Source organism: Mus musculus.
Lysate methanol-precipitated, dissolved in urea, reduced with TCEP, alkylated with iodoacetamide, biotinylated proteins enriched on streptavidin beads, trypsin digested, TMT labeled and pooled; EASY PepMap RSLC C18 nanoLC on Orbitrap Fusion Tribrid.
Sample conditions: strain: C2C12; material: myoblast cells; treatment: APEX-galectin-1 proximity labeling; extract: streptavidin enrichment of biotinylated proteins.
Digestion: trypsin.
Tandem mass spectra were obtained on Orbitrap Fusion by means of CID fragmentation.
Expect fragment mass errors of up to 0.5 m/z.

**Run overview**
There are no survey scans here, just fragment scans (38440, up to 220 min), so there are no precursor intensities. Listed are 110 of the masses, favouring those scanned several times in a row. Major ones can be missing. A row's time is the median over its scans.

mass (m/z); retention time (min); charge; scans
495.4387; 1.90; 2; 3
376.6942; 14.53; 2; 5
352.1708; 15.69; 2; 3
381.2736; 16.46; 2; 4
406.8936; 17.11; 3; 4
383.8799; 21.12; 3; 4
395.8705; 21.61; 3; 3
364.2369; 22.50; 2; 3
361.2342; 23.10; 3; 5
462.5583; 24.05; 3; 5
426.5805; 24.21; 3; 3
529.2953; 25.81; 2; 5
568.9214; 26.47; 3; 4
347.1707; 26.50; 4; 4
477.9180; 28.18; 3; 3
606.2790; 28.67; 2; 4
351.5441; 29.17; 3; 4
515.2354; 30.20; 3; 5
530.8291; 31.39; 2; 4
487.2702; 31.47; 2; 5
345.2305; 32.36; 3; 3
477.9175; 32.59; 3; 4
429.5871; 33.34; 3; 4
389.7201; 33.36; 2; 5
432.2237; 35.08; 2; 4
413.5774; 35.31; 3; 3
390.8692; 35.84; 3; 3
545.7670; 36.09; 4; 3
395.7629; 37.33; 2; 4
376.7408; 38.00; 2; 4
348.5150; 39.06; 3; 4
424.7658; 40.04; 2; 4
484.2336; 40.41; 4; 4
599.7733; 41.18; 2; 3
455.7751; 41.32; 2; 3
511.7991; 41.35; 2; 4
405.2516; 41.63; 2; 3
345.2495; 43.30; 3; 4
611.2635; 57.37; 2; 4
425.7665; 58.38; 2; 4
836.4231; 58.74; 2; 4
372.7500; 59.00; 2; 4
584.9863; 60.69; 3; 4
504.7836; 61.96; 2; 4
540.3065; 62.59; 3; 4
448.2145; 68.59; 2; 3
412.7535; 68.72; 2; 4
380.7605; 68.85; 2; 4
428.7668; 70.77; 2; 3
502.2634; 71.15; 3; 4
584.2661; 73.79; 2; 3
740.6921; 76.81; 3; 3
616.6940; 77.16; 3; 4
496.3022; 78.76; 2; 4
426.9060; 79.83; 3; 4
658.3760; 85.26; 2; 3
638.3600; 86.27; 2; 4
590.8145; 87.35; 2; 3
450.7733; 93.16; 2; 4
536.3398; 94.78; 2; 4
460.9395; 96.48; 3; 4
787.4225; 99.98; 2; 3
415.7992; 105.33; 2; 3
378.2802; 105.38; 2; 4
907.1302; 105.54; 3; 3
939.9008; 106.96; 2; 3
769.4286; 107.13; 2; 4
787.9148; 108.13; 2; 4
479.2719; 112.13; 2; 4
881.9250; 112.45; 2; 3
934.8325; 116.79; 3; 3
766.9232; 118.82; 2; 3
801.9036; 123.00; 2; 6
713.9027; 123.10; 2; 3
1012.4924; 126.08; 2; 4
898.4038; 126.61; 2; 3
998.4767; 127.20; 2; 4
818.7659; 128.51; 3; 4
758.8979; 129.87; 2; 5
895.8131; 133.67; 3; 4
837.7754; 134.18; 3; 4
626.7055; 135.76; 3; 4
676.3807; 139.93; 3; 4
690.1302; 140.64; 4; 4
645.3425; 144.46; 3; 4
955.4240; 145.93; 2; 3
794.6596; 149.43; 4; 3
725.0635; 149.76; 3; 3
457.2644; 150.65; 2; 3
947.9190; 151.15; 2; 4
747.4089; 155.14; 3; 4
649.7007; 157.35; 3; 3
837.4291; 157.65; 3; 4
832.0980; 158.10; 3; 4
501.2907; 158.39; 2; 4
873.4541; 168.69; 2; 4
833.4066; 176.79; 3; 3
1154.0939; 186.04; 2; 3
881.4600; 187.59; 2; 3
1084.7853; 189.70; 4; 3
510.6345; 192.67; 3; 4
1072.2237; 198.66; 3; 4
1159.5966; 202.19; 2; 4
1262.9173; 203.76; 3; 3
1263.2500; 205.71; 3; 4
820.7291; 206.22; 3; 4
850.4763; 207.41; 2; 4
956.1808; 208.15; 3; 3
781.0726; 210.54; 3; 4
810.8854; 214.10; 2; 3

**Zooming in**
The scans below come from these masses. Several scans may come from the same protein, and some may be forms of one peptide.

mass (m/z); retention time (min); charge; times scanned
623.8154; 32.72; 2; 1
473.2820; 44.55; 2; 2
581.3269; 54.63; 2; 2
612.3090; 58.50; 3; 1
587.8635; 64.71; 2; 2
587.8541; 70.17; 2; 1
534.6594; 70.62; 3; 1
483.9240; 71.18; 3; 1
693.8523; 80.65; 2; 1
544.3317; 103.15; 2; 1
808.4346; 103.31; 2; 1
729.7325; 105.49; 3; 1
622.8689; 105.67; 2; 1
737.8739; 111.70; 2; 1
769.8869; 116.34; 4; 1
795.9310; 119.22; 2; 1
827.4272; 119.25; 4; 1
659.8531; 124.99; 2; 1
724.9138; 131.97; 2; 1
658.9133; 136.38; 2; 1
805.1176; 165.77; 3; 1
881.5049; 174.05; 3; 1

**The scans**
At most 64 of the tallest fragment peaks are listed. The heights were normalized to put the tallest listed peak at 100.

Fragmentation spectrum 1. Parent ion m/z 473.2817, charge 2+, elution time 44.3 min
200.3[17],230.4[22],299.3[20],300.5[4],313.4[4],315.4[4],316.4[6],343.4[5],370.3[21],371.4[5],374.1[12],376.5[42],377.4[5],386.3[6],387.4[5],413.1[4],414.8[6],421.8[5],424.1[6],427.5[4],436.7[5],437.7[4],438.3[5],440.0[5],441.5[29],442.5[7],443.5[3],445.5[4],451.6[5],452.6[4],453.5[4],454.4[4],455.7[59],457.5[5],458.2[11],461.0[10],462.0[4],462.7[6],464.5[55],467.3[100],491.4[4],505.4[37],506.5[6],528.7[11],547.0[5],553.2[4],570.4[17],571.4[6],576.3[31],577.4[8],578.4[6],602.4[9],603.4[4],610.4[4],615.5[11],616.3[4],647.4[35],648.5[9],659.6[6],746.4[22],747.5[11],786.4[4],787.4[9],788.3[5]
Assignments: 376.5 is y1 | 505.4 is y2 | 576.3 is y3 | 647.4 is y4 | 746.4 is y5 | 374.1 is y5^2 | 200.3 is b2 | 299.3 is b3 | 370.3 is b4 | 441.5 is b5 | 570.4 is b6 | 464.5 is parent-H2O^2 | 371.4 is b4 isotope | 377.4 is y1 isotope | 442.5 is b5 isotope | 506.5 is y2 isotope | 571.4 is b6 isotope | 577.4 is y3 isotope | 648.5 is y4 isotope | 747.5 is y5 isotope
Proposed sequence: AQVAAEK[+229.1629] [99%]

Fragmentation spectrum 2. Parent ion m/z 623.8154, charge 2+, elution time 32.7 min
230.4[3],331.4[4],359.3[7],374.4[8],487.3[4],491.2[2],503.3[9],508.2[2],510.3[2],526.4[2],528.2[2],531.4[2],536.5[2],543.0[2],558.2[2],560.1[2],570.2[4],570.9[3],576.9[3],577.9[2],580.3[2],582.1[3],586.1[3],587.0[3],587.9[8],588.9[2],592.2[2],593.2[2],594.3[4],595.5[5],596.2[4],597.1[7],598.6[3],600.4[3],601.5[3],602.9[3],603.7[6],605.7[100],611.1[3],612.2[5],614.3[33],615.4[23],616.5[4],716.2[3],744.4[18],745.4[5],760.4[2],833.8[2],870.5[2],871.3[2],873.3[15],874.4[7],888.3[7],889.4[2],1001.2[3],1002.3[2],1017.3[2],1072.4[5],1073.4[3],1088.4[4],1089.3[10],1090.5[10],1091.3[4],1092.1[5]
Assignments: 374.4 is y3 | 503.3 is y4 | 760.4 is y6 | 359.3 is b1 | 487.3 is b2 | 744.4 is b4 | 873.3 is b5 | 870.5 is y7-H2O | 614.3 is parent-H2O^2 | 745.4 is b4 isotope | 874.4 is b5 isotope
Proposed sequence: [+229.1629]-EQQEEQAR [99%]

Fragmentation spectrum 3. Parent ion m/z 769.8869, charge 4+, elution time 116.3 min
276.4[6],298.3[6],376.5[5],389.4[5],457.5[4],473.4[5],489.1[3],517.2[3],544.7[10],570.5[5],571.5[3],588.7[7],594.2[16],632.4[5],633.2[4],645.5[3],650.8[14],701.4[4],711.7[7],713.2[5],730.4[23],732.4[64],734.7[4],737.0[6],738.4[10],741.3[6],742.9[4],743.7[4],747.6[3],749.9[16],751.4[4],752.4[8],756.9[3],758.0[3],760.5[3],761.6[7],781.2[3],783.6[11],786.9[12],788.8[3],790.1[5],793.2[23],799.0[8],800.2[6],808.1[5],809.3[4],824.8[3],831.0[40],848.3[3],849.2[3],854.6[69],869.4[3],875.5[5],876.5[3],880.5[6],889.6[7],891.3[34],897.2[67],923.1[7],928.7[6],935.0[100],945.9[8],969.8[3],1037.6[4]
Assignments: 730.4 is y6 | 544.7 is y7^2 | 594.2 is y8^2 | 650.8 is y9^2 | 969.8 is y15^2 | 749.9 is y18^3 | 793.2 is y19^3 | 854.6 is y21^3 | 897.2 is y22^3 | 935.0 is y23^3 | 276.4 is b2 | 389.4 is b3 | 889.6 is b16^2
Proposed sequence: DC[+57.0215]LQALEDGHSTSSIYLVK[+229.1629]PENTNR [99%]

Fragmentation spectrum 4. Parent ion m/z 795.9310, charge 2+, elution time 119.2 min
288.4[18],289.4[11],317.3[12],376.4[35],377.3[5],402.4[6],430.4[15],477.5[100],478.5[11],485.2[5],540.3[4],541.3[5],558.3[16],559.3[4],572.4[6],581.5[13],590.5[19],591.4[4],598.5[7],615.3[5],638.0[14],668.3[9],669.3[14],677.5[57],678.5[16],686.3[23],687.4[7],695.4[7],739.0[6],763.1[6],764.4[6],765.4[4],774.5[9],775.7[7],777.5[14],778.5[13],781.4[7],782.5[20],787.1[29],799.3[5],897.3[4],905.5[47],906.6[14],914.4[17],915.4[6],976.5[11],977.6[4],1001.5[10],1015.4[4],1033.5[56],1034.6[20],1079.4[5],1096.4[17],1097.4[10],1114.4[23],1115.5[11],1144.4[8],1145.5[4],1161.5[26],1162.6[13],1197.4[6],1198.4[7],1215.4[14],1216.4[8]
Assignments: 376.4 is y1 | 477.5 is y2 | 590.5 is y3 | 677.5 is y4 | 905.5 is y6 | 976.5 is y7 | 1033.5 is y8 | 1161.5 is y9 | 581.5 is y9^2 | 638.0 is y10^2 | 695.4 is y11^2 | 739.0 is y12^2 | 317.3 is b3 | 430.4 is b4 | 558.3 is b5 | 615.3 is b6 | 686.3 is b7 | 799.3 is b8 | 914.4 is b9 | 1001.5 is b10 | 1114.4 is b11 | 774.5 is y5-H2O | 540.3 is b5-H2O | 541.3 is b5-NH3 | 668.3 is b7-H2O | 669.3 is b7-NH3 | 781.4 is b8-H2O | 782.5 is b8-NH3 | 897.3 is b9-NH3 | 1096.4 is b11-H2O | 787.1 is parent-H2O^2 | 377.3 is y1 isotope | 478.5 is y2 isotope | 559.3 is b5 isotope | 591.4 is y3 isotope | 678.5 is y4 isotope | 687.4 is b7 isotope | 906.6 is y6 isotope | 915.4 is b9 isotope | 977.6 is y7 isotope | 1034.6 is y8 isotope | 1097.4 is b11-H2O isotope | 1115.5 is b11 isotope | 1162.6 is y9 isotope
Proposed sequence: NSDIQGALDSITK[+229.1629] [99%]

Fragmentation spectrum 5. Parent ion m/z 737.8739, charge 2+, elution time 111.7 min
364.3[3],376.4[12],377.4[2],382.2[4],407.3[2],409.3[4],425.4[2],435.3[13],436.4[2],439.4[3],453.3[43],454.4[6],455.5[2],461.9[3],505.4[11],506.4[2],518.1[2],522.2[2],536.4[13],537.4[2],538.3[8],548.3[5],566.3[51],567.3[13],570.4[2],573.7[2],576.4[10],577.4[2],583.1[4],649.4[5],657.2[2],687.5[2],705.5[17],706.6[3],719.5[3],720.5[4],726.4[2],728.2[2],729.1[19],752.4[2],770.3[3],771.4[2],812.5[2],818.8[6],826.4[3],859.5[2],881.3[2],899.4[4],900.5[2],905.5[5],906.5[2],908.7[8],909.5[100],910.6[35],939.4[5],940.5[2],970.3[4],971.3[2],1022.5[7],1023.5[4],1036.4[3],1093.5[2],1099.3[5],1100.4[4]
Assignments: 376.4 is y1 | 505.4 is y2 | 576.4 is y3 | 705.5 is y4 | 905.5 is y6 | 453.3 is y6^2 | 439.4 is b3 | 657.2 is b5 | 770.3 is b6 | 899.4 is b7 | 1099.3 is b9 | 752.4 is b6-H2O | 729.1 is parent-H2O^2 | 377.4 is y1 isotope | 506.4 is y2 isotope | 577.4 is y3 isotope | 706.6 is y4 isotope | 771.4 is b6 isotope | 900.5 is b7 isotope | 906.5 is y6 isotope | 1100.4 is b9 isotope
Proposed sequence: YFQMSLEAEK[+229.1629] [99%]

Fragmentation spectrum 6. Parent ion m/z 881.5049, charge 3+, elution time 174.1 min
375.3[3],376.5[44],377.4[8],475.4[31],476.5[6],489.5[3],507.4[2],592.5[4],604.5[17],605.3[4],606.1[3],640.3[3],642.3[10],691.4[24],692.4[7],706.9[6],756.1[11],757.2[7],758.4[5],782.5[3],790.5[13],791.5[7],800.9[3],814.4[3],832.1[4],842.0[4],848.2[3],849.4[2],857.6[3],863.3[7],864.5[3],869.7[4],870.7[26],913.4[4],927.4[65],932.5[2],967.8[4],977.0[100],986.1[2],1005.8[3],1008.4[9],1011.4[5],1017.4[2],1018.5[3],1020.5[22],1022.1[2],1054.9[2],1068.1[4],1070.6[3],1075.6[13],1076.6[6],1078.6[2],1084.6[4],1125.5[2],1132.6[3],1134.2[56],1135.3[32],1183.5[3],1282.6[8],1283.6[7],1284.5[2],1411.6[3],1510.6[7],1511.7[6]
Assignments: 376.5 is y1 | 475.4 is y2 | 604.5 is y3 | 691.4 is y4 | 790.5 is y5 | 1132.6 is y9 | 1022.1 is y17^2 | 1070.6 is b7 | 756.1 is b11^2 | 870.7 is b14^2 | 927.4 is b15^2 | 977.0 is b16^2 | 1020.5 is b17^2 | 1084.6 is b18^2 | 1134.2 is b19^2 | 1075.6 is b18-H2O^2 | 377.4 is y1 isotope | 476.5 is y2 isotope | 605.3 is y3 isotope | 692.4 is y4 isotope | 791.5 is y5 isotope
Proposed sequence: [+229.1629]-QIETLQQLVEVDGGIVSEVK[+229.1629] [99%]

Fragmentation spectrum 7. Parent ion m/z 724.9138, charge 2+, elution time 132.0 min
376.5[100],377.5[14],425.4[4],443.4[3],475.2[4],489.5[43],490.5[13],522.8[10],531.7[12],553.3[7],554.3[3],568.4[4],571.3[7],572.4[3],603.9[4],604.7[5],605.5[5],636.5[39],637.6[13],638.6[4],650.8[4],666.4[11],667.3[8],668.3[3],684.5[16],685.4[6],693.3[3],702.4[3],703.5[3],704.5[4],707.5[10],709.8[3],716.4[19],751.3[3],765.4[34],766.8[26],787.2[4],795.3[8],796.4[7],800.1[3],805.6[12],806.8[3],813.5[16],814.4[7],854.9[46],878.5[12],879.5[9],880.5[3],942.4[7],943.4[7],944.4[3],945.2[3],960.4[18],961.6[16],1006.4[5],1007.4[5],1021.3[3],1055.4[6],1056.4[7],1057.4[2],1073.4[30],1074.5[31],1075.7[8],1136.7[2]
Assignments: 376.5 is y1 | 489.5 is y2 | 636.5 is y3 | 765.4 is y4 | 878.5 is y5 | 443.4 is b4 | 571.3 is b5 | 684.5 is b6 | 813.5 is b7 | 960.4 is b8 | 1073.4 is b9 | 425.4 is b4-H2O | 553.3 is b5-H2O | 666.4 is b6-H2O | 795.3 is b7-H2O | 942.4 is b8-H2O | 377.5 is y1 isotope | 490.5 is y2 isotope | 572.4 is b5 isotope | 637.6 is y3 isotope | 685.4 is b6 isotope | 814.4 is b7 isotope | 879.5 is y5 isotope
Proposed sequence: ELAEQLEFIK[+229.1629] [99%]

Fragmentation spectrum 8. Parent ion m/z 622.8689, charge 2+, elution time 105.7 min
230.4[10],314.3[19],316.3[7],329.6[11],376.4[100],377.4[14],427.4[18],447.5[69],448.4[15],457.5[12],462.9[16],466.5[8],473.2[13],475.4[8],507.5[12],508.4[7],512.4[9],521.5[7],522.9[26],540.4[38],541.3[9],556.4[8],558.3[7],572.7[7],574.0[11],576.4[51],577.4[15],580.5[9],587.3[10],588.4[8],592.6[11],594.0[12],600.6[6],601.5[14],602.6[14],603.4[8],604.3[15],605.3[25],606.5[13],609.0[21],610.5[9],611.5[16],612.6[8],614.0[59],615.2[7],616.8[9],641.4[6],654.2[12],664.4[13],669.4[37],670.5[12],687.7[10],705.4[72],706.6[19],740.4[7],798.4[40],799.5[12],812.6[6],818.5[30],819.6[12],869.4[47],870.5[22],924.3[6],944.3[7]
Assignments: 376.4 is y1 | 447.5 is y2 | 576.4 is y3 | 705.4 is y4 | 818.5 is y5 | 466.5 is y6^2 | 522.9 is y7^2 | 314.3 is b3 | 427.4 is b4 | 540.4 is b5 | 669.4 is b6 | 798.4 is b7 | 869.4 is b8 | 558.3 is y3-H2O | 641.4 is a6 | 614.0 is parent-H2O^2 | 377.4 is y1 isotope | 448.4 is y2 isotope | 541.3 is b5 isotope | 577.4 is y3 isotope | 670.5 is b6 isotope | 706.6 is y4 isotope | 799.5 is b7 isotope | 819.6 is y5 isotope | 870.5 is b8 isotope
Proposed sequence: AELLLEEAK[+229.1629] [99%]

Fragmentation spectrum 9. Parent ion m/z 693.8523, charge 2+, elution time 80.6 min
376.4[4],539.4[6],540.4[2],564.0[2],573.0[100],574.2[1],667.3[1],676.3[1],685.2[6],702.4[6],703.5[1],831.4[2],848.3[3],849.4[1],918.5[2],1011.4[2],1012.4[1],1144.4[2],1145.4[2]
Assignments: 376.4 is y1 | 539.4 is y2 | 702.4 is y3 | 918.5 is y5 | 1144.4 is y7 | 573.0 is y7^2 | 848.3 is b7 | 1011.4 is b8 | 564.0 is y7-H2O^2 | 667.3 is b6-H2O | 540.4 is y2 isotope | 703.5 is y3 isotope | 849.4 is b7 isotope | 1012.4 is b8 isotope | 1145.4 is y7 isotope
Proposed sequence: LEPESEYYK[+229.1629] [99%]

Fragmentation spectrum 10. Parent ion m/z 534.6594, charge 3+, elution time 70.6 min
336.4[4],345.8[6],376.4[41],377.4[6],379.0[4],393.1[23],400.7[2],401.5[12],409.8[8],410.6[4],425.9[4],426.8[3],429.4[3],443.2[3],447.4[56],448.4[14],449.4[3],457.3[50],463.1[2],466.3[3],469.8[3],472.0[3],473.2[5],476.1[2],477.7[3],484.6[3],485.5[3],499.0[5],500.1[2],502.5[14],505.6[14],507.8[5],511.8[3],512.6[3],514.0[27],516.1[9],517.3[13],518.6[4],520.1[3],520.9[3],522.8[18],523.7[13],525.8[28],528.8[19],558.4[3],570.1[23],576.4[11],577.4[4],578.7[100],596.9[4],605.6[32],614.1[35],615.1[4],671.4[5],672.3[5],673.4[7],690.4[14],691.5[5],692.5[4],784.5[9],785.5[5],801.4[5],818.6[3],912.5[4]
Assignments: 376.4 is y1 | 447.4 is y2 | 576.4 is y3 | 690.4 is y4 | 818.6 is y5 | 466.3 is y6^2 | 522.8 is y7^2 | 671.4 is b4 | 784.5 is b5 | 393.1 is b5^2 | 912.5 is b6 | 457.3 is b6^2 | 578.7 is b8^2 | 614.1 is b9^2 | 514.0 is b7^2 or y7-H2O^2 | 528.8 is parent-H2O^3 | 377.4 is y1 isotope | 448.4 is y2 isotope | 577.4 is y3 isotope | 691.5 is y4 isotope | 785.5 is b5 isotope
Proposed sequence: K[+229.1629]AELLQNEAK[+229.1629] [70%]; [+229.1629]-KAELLQNEAK[+229.1629] [25%]

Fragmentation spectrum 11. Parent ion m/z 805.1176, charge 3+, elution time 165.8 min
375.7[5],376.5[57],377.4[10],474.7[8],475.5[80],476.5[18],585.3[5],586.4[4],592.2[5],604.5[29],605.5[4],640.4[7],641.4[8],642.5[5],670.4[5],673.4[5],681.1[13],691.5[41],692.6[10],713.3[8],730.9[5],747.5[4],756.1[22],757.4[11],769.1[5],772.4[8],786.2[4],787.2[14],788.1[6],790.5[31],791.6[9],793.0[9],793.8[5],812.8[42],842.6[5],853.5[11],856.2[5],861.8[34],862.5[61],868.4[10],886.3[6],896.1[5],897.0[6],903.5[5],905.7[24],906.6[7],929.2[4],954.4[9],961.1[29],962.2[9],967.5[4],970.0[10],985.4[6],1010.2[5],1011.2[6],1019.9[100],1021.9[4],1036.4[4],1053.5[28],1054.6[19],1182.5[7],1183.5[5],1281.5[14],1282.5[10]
Compared with scan 6, this peptide measures about 229.16 Da lighter. Recurring here: that scan's y1, y2, y3, y4 and y5. Shifted by that mass, divided by the ion's charge: that scan's b11^2 to 641.4, b14^2 to 756.1, b15^2 to 812.8, b17^2 to 905.7, b18^2 to 970.0.
Assignments: 376.5 is y1 | 475.5 is y2 | 604.5 is y3 | 691.5 is y4 | 790.5 is y5 | 903.5 is y6 | 681.1 is y11^2 | 787.2 is y13^2 | 585.3 is b5 | 713.3 is b6 | 954.4 is b8 | 1053.5 is b9 | 1182.5 is b10 | 1281.5 is b11 | 641.4 is b11^2 | 756.1 is b14^2 | 812.8 is b15^2 | 861.8 is b16^2 | 905.7 is b17^2 | 970.0 is b18^2 | 1019.9 is b19^2 | 673.4 is y4-H2O | 772.4 is y5-H2O | 961.1 is b18-H2O^2 | 377.4 is y1 isotope | 476.5 is y2 isotope | 605.5 is y3 isotope | 692.6 is y4 isotope | 791.6 is y5 isotope | 1054.6 is b9 isotope | 1183.5 is b10 isotope | 1282.5 is b11 isotope
Proposed sequence: QIETLQQLVEVDGGIVSEVK[+229.1629] [99%]

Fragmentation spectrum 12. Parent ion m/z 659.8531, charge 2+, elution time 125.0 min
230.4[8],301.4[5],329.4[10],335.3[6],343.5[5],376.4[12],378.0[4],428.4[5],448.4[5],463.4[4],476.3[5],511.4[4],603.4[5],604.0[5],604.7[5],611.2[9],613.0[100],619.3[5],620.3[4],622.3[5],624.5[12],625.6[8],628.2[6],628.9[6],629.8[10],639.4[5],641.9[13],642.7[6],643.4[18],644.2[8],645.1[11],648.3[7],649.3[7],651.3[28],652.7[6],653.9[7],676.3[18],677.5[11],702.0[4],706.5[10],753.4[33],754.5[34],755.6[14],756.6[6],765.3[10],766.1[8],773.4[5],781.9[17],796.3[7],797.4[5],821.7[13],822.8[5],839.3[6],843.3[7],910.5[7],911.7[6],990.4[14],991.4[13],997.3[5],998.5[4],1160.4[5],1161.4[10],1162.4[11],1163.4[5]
Assignments: 643.4 is y5 | 843.3 is y7 | 990.4 is y8 | 329.4 is b1 | 476.3 is b2 | 676.3 is b4 | 839.3 is b5 | 910.5 is b6 | 448.4 is a2 | 644.2 is y5 isotope
Proposed sequence: [+229.1629]-VFAEYASFR [80%]; another sequence or form [20%]

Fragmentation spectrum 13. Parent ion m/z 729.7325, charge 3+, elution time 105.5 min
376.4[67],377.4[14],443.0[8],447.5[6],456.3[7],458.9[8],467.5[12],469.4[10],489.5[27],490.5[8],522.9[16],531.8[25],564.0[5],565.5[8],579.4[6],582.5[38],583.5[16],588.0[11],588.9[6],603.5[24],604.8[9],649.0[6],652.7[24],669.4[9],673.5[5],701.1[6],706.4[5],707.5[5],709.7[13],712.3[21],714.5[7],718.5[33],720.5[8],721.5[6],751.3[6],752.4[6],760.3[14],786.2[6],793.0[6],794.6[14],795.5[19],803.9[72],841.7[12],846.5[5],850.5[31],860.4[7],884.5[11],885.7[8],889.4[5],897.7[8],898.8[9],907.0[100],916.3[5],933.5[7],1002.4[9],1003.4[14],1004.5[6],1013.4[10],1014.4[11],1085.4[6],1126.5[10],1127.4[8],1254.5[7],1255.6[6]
Assignments: 376.4 is y1 | 489.5 is y2 | 603.5 is y3 | 846.5 is y5 | 933.5 is y6 | 467.5 is y6^2 | 588.0 is y8^2 | 652.7 is y9^2 | 709.7 is y10^2 | 760.3 is y11^2 | 803.9 is y12^2 | 469.4 is b4 | 582.5 is b5 | 669.4 is b6 | 884.5 is b8 | 443.0 is b8^2 | 564.0 is b10^2 | 793.0 is b14^2 | 714.5 is y4-NH3 | 794.6 is y12-H2O^2 | 565.5 is b5-NH3 | 752.4 is b7-H2O | 897.7 is b16-H2O^2 | 377.4 is y1 isotope | 490.5 is y2 isotope | 583.5 is b5 isotope
Proposed sequence: IINQISTNEIQSDQNLK[+229.1629] [99%]

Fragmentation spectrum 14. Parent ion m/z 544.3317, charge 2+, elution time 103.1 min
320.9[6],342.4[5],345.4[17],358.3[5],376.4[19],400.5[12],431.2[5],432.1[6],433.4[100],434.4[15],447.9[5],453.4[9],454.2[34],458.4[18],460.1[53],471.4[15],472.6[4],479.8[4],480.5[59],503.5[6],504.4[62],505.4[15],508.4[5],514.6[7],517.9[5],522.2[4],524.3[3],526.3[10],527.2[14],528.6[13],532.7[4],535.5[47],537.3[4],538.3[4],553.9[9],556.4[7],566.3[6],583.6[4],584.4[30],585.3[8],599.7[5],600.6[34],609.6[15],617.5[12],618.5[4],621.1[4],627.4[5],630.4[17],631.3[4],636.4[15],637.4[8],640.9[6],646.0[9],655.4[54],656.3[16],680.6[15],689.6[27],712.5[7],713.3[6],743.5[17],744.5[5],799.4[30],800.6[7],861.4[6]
Assignments: 376.4 is y1 | 433.4 is y2 | 504.4 is y3 | 617.5 is y4 | 861.4 is y6 | 342.4 is b3 | 471.4 is b4 | 584.4 is b5 | 655.4 is b6 | 712.5 is b7 | 358.3 is y1-H2O | 453.4 is b4-H2O | 566.3 is b5-H2O | 535.5 is parent-H2O^2 | 434.4 is y2 isotope | 505.4 is y3 isotope | 585.3 is b5 isotope | 618.5 is y4 isotope | 656.3 is b6 isotope
Proposed sequence: LLDELAGK[+229.1629] [99%]

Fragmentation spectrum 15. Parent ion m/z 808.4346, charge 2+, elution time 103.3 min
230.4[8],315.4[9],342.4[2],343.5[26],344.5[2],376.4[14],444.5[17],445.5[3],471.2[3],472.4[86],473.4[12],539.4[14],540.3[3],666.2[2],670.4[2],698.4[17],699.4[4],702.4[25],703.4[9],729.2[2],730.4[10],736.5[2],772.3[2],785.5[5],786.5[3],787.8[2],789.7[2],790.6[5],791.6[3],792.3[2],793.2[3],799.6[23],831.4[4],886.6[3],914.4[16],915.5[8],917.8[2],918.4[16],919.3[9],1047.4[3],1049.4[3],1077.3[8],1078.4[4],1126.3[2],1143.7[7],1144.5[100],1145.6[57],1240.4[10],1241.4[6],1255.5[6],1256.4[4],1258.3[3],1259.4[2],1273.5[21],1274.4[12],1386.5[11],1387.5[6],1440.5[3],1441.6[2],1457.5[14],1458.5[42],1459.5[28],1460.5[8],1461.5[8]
Relative to scan 9, this peptide measures about 229.16 Da heavier. Recurring here: scan 9's y1, y2, y3, y5 and y7. Moved by the same mass: scan 9's b8 to 1240.4.
Assignments: 376.4 is y1 | 539.4 is y2 | 702.4 is y3 | 831.4 is y4 | 918.4 is y5 | 1047.4 is y6 | 1144.5 is y7 | 1273.5 is y8 | 343.5 is b1 | 472.4 is b2 | 698.4 is b4 | 785.5 is b5 | 914.4 is b6 | 1240.4 is b8 | 1255.5 is y8-H2O | 315.4 is a1 | 444.5 is a2 | 670.4 is a4 | 886.6 is a6 | 799.6 is parent-H2O^2 | 473.4 is b2 isotope | 540.3 is y2 isotope | 699.4 is b4 isotope | 703.4 is y3 isotope | 786.5 is b5 isotope | 915.5 is b6 isotope | 919.3 is y5 isotope | 1145.6 is y7 isotope | 1241.4 is b8 isotope | 1256.4 is y8-H2O isotope | 1274.4 is y8 isotope
Proposed sequence: [+229.1629]-LEPESEYYK[+229.1629] [99%]

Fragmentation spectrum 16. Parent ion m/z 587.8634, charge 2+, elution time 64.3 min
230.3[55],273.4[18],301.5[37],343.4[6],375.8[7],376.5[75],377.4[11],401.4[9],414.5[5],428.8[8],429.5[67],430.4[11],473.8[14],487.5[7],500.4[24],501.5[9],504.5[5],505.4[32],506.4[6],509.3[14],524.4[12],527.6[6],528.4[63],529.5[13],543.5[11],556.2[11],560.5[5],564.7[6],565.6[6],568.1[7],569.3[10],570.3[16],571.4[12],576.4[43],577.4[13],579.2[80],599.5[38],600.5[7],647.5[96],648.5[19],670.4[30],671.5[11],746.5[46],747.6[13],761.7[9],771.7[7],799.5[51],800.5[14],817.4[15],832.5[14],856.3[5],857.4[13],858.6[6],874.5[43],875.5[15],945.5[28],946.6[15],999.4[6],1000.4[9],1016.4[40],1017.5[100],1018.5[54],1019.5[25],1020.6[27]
Compared with scan 1, the neutral mass is about 229.16 Da heavier. Shared peaks include scan 1's y1, y2, y3, y4 and y5. Shifted by that mass: scan 1's b2 to 429.5, b3 to 528.4, b4 to 599.5, b5 to 670.4, b6 to 799.5.
Assignments: 376.5 is y1 | 505.4 is y2 | 576.4 is y3 | 647.5 is y4 | 746.5 is y5 | 874.5 is y6 | 301.5 is b1 | 429.5 is b2 | 528.4 is b3 | 599.5 is b4 | 670.4 is b5 | 799.5 is b6 | 487.5 is y2-H2O | 273.4 is a1 | 401.4 is a2 | 500.4 is a3 | 579.2 is parent-H2O^2 | 377.4 is y1 isotope | 430.4 is b2 isotope | 506.4 is y2 isotope | 529.5 is b3 isotope | 577.4 is y3 isotope | 600.5 is b4 isotope | 648.5 is y4 isotope | 671.5 is b5 isotope | 747.6 is y5 isotope | 800.5 is b6 isotope | 875.5 is y6 isotope
Proposed sequence: [+229.1629]-AQVAAEK[+229.1629] [99%]

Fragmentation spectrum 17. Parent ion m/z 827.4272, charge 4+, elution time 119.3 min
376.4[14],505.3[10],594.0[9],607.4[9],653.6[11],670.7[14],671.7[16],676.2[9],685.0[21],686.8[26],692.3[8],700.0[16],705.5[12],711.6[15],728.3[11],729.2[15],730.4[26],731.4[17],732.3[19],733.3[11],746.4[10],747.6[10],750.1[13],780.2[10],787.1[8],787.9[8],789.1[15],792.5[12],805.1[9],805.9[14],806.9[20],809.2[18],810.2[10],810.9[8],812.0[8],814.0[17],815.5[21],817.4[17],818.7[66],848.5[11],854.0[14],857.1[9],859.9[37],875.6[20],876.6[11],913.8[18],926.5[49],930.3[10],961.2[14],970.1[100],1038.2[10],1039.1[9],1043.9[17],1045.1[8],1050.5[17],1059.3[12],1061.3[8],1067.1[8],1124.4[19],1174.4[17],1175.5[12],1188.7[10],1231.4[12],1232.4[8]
Assignments: 730.4 is y6 | 594.0 is y8^2 | 875.6 is y13^2 | 926.5 is y14^2 | 1038.2 is y16^2 | 1124.4 is y18^2 | 1188.7 is y19^2 | 505.3 is b2 | 746.4 is b4 | 817.4 is b5 | 930.3 is b6 | 1174.4 is b8 | 1231.4 is b9 | 685.0 is b10^2 | 859.9 is b19^3 | 728.3 is b4-H2O or b11^2 | 1175.5 is b8 isotope | 1232.4 is b9 isotope
Proposed sequence: [+229.1629]-DC[+57.0215]LQALEDGHSTSSIYLVK[+229.1629]PENTNR picked at isotope +1 [70%]; [+229.1629]-DC[+57.0215]LQALEDGHSTSSIYLVK[+229.1629]PENTN[+0.9840]R [15%]; [+229.1629]-DC[+57.0215]LQALEDGHSTSSIYLVK[+229.1629]PEN[+0.9840]TNR [10%]

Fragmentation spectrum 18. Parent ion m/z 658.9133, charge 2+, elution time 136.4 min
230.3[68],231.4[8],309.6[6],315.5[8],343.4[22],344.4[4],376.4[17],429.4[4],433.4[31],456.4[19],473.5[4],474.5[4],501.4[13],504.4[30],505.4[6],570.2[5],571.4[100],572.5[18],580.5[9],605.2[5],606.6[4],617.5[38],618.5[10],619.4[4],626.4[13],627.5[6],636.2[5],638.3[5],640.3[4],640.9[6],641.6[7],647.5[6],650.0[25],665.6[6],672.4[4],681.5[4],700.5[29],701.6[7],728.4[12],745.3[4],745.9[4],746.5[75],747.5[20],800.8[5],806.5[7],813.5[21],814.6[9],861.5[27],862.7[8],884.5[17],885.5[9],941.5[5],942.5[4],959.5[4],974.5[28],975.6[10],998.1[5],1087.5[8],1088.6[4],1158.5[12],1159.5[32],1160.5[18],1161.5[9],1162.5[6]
Compared with scan 14, this peptide measures about 229.16 Da heavier. Recurring here: scan 14's y1, y2, y3, y4 and y6. Shifted by that mass: scan 14's b3 to 571.4, b4 to 700.5, b5 to 813.5, b6 to 884.5, b7 to 941.5.
Assignments: 376.4 is y1 | 433.4 is y2 | 504.4 is y3 | 617.5 is y4 | 746.5 is y5 | 861.5 is y6 | 974.5 is y7 | 343.4 is b1 | 456.4 is b2 | 571.4 is b3 | 700.5 is b4 | 813.5 is b5 | 884.5 is b6 | 941.5 is b7 | 728.4 is y5-H2O | 315.5 is a1 | 650.0 is parent-H2O^2 | 505.4 is y3 isotope | 572.5 is b3 isotope | 618.5 is y4 isotope | 701.6 is b4 isotope | 747.5 is y5 isotope | 814.6 is b5 isotope | 885.5 is b6 isotope | 942.5 is b7 isotope | 975.6 is y7 isotope
Proposed sequence: [+229.1629]-LLDELAGK[+229.1629] [99%]

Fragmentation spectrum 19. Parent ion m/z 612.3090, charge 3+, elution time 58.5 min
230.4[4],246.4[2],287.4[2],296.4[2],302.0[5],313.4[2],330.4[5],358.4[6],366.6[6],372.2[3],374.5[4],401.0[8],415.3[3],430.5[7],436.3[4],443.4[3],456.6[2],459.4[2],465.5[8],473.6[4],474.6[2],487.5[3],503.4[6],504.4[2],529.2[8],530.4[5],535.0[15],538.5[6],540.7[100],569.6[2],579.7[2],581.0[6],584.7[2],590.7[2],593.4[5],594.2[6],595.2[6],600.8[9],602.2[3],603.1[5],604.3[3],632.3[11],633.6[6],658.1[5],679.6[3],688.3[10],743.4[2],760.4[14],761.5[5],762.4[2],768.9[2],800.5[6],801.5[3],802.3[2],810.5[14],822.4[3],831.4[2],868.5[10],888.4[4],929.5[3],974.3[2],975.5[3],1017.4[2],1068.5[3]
Assignments: 503.4 is y4 | 632.3 is y5 | 760.4 is y6 | 888.4 is y7 | 1017.4 is y8 | 688.3 is y9^2 | 540.7 is y11^3 | 538.5 is b7^2 | 800.5 is b5-H2O | 529.2 is b7-H2O^2 | 504.4 is y4 isotope
Proposed sequence: ESPFK[+229.1629]EQQEEQAR [99%]

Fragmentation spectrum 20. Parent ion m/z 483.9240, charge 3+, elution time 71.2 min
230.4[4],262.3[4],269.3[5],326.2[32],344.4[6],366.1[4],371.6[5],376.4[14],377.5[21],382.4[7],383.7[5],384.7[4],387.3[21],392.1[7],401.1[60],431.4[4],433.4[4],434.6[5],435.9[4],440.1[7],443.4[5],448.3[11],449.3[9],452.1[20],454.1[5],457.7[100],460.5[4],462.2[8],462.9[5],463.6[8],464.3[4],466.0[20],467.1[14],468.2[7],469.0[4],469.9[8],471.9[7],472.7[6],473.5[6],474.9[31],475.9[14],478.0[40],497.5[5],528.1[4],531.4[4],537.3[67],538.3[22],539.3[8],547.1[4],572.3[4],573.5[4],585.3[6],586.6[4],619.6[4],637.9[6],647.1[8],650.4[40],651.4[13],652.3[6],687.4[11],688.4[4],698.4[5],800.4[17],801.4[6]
Assignments: 262.3 is y2 | 537.3 is y4 | 650.4 is y5 | 572.3 is b3 | 687.4 is b4 | 800.4 is b5 | 401.1 is b5^2 | 457.7 is b6^2 | 448.3 is b6-H2O^2 | 478.0 is parent-H2O^3 | 538.3 is y4 isotope | 651.4 is y5 isotope | 688.4 is b4 isotope | 801.4 is b5 isotope
Proposed sequence: K[+229.1629]VDDIIC[+57.0215]DSR [95%]

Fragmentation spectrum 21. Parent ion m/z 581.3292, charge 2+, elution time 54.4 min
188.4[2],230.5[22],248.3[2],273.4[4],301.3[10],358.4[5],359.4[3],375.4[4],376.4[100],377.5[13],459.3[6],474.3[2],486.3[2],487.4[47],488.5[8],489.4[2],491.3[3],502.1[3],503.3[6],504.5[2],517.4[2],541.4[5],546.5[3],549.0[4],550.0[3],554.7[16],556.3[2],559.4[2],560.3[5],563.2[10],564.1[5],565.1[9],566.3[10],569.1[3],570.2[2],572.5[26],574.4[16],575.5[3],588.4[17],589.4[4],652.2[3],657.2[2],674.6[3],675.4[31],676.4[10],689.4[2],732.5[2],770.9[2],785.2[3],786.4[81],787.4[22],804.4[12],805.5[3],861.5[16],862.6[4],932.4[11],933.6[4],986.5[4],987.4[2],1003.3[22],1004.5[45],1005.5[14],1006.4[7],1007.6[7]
Assignments: 376.4 is y1 | 491.3 is y2 | 588.4 is y3 | 675.4 is y4 | 804.4 is y5 | 861.5 is y6 | 301.3 is b1 | 487.4 is b3 | 574.4 is b4 | 786.4 is b6 | 556.3 is b4-H2O | 273.4 is a1 | 459.3 is a3 | 546.5 is a4 | 572.5 is parent-H2O^2 | 377.5 is y1 isotope | 488.5 is b3 isotope | 575.5 is b4 isotope | 589.4 is y3 isotope | 676.4 is y4 isotope | 787.4 is b6 isotope | 805.5 is y5 isotope | 862.6 is y6 isotope
Proposed sequence: [+229.1629]-AGESPDK[+229.1629] [99%]

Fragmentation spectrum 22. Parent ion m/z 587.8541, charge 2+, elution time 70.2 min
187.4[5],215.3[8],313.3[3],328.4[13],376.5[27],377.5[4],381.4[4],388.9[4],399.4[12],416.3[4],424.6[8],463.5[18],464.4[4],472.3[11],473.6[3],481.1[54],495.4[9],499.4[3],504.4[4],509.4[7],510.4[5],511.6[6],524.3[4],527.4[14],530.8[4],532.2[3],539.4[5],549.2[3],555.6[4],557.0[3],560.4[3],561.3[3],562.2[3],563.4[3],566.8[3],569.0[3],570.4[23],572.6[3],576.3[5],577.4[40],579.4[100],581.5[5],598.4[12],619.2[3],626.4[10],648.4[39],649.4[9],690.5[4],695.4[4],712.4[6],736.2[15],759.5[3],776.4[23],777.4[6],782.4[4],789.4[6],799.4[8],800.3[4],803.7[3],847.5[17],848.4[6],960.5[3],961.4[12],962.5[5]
Assignments: 376.5 is y1 | 463.5 is y2 | 577.4 is y3 | 648.4 is y4 | 776.4 is y5 | 847.5 is y6 | 424.6 is y6^2 | 960.5 is y7 | 481.1 is y7^2 | 215.3 is b2 | 328.4 is b3 | 399.4 is b4 | 527.4 is b5 | 598.4 is b6 | 712.4 is b7 | 799.4 is b8 | 560.4 is y3-NH3 | 759.5 is y5-NH3 | 381.4 is b4-H2O | 509.4 is b5-H2O | 581.5 is b6-NH3 | 695.4 is b7-NH3 | 782.4 is b8-NH3 | 570.4 is a6 | 377.5 is y1 isotope | 464.4 is y2 isotope | 649.4 is y4 isotope | 777.4 is y5 isotope | 800.3 is b8 isotope | 848.4 is y6 isotope
Proposed sequence: TLLAQANSK[+229.1629] [99%]

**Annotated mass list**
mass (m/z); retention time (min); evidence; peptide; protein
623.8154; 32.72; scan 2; [+229.1629]-EQQEEQAR; Lamb1
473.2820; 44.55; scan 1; AQVAAEK[+229.1629]; Lamb1
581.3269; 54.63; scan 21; [+229.1629]-AGESPDK[+229.1629]; Angptl2
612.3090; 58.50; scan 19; ESPFK[+229.1629]EQQEEQAR; Lamb1
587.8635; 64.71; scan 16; [+229.1629]-AQVAAEK[+229.1629]; Lamb1
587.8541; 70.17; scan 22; TLLAQANSK[+229.1629]; Lamb1
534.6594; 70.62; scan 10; K[+229.1629]AELLQNEAK[+229.1629] (site uncertain); Lamb1
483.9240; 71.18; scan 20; K[+229.1629]VDDIIC[+57.0215]DSR; Lamb1
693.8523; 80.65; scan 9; LEPESEYYK[+229.1629]; Angptl2
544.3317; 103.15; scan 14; LLDELAGK[+229.1629]; Lamb1
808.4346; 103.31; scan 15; [+229.1629]-LEPESEYYK[+229.1629]; Angptl2
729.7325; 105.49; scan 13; IINQISTNEIQSDQNLK[+229.1629]; Angptl2
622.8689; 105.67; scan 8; AELLLEEAK[+229.1629]; Lamb1
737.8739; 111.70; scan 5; YFQMSLEAEK[+229.1629]; Lamb1
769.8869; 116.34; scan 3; DC[+57.0215]LQALEDGHSTSSIYLVK[+229.1629]PENTNR; Angptl2
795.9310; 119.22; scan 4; NSDIQGALDSITK[+229.1629]; Lamb1
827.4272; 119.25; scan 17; [+229.1629]-DC[+57.0215]LQALEDGHSTSSIYLVK[+229.1629]PENTNR picked at isotope +1 (uncertain); Angptl2
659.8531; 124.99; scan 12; [+229.1629]-VFAEYASFR (uncertain); Angptl2, if the peptide is right
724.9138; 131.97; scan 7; ELAEQLEFIK[+229.1629]; Lamb1
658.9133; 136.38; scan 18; [+229.1629]-LLDELAGK[+229.1629]; Lamb1
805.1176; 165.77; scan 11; QIETLQQLVEVDGGIVSEVK[+229.1629]; Angptl2
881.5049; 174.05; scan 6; [+229.1629]-QIETLQQLVEVDGGIVSEVK[+229.1629]; Angptl2

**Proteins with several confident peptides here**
- Scans 1, 2, 4, 5, 7, 8, 10, 14, 16, 18, 19, 20 and 22: 11 peptides of Laminin subunit beta-1 (Lamb1, P02469). These scans cover residues 184-193, 1301-1333, 1364-1384, 1571-1579, 1605-1611 and 1718-1736 of its 1786 residues.
- Scans 3, 6, 9, 11, 13, 15, 17 and 21: 5 peptides of Angiopoietin-related protein 2 (Angptl2, Q9R045). These scans cover residues 47-53, 102-121, 233-249, 277-301 and 386-394 of its 493 residues. Scan 12 may belong here too.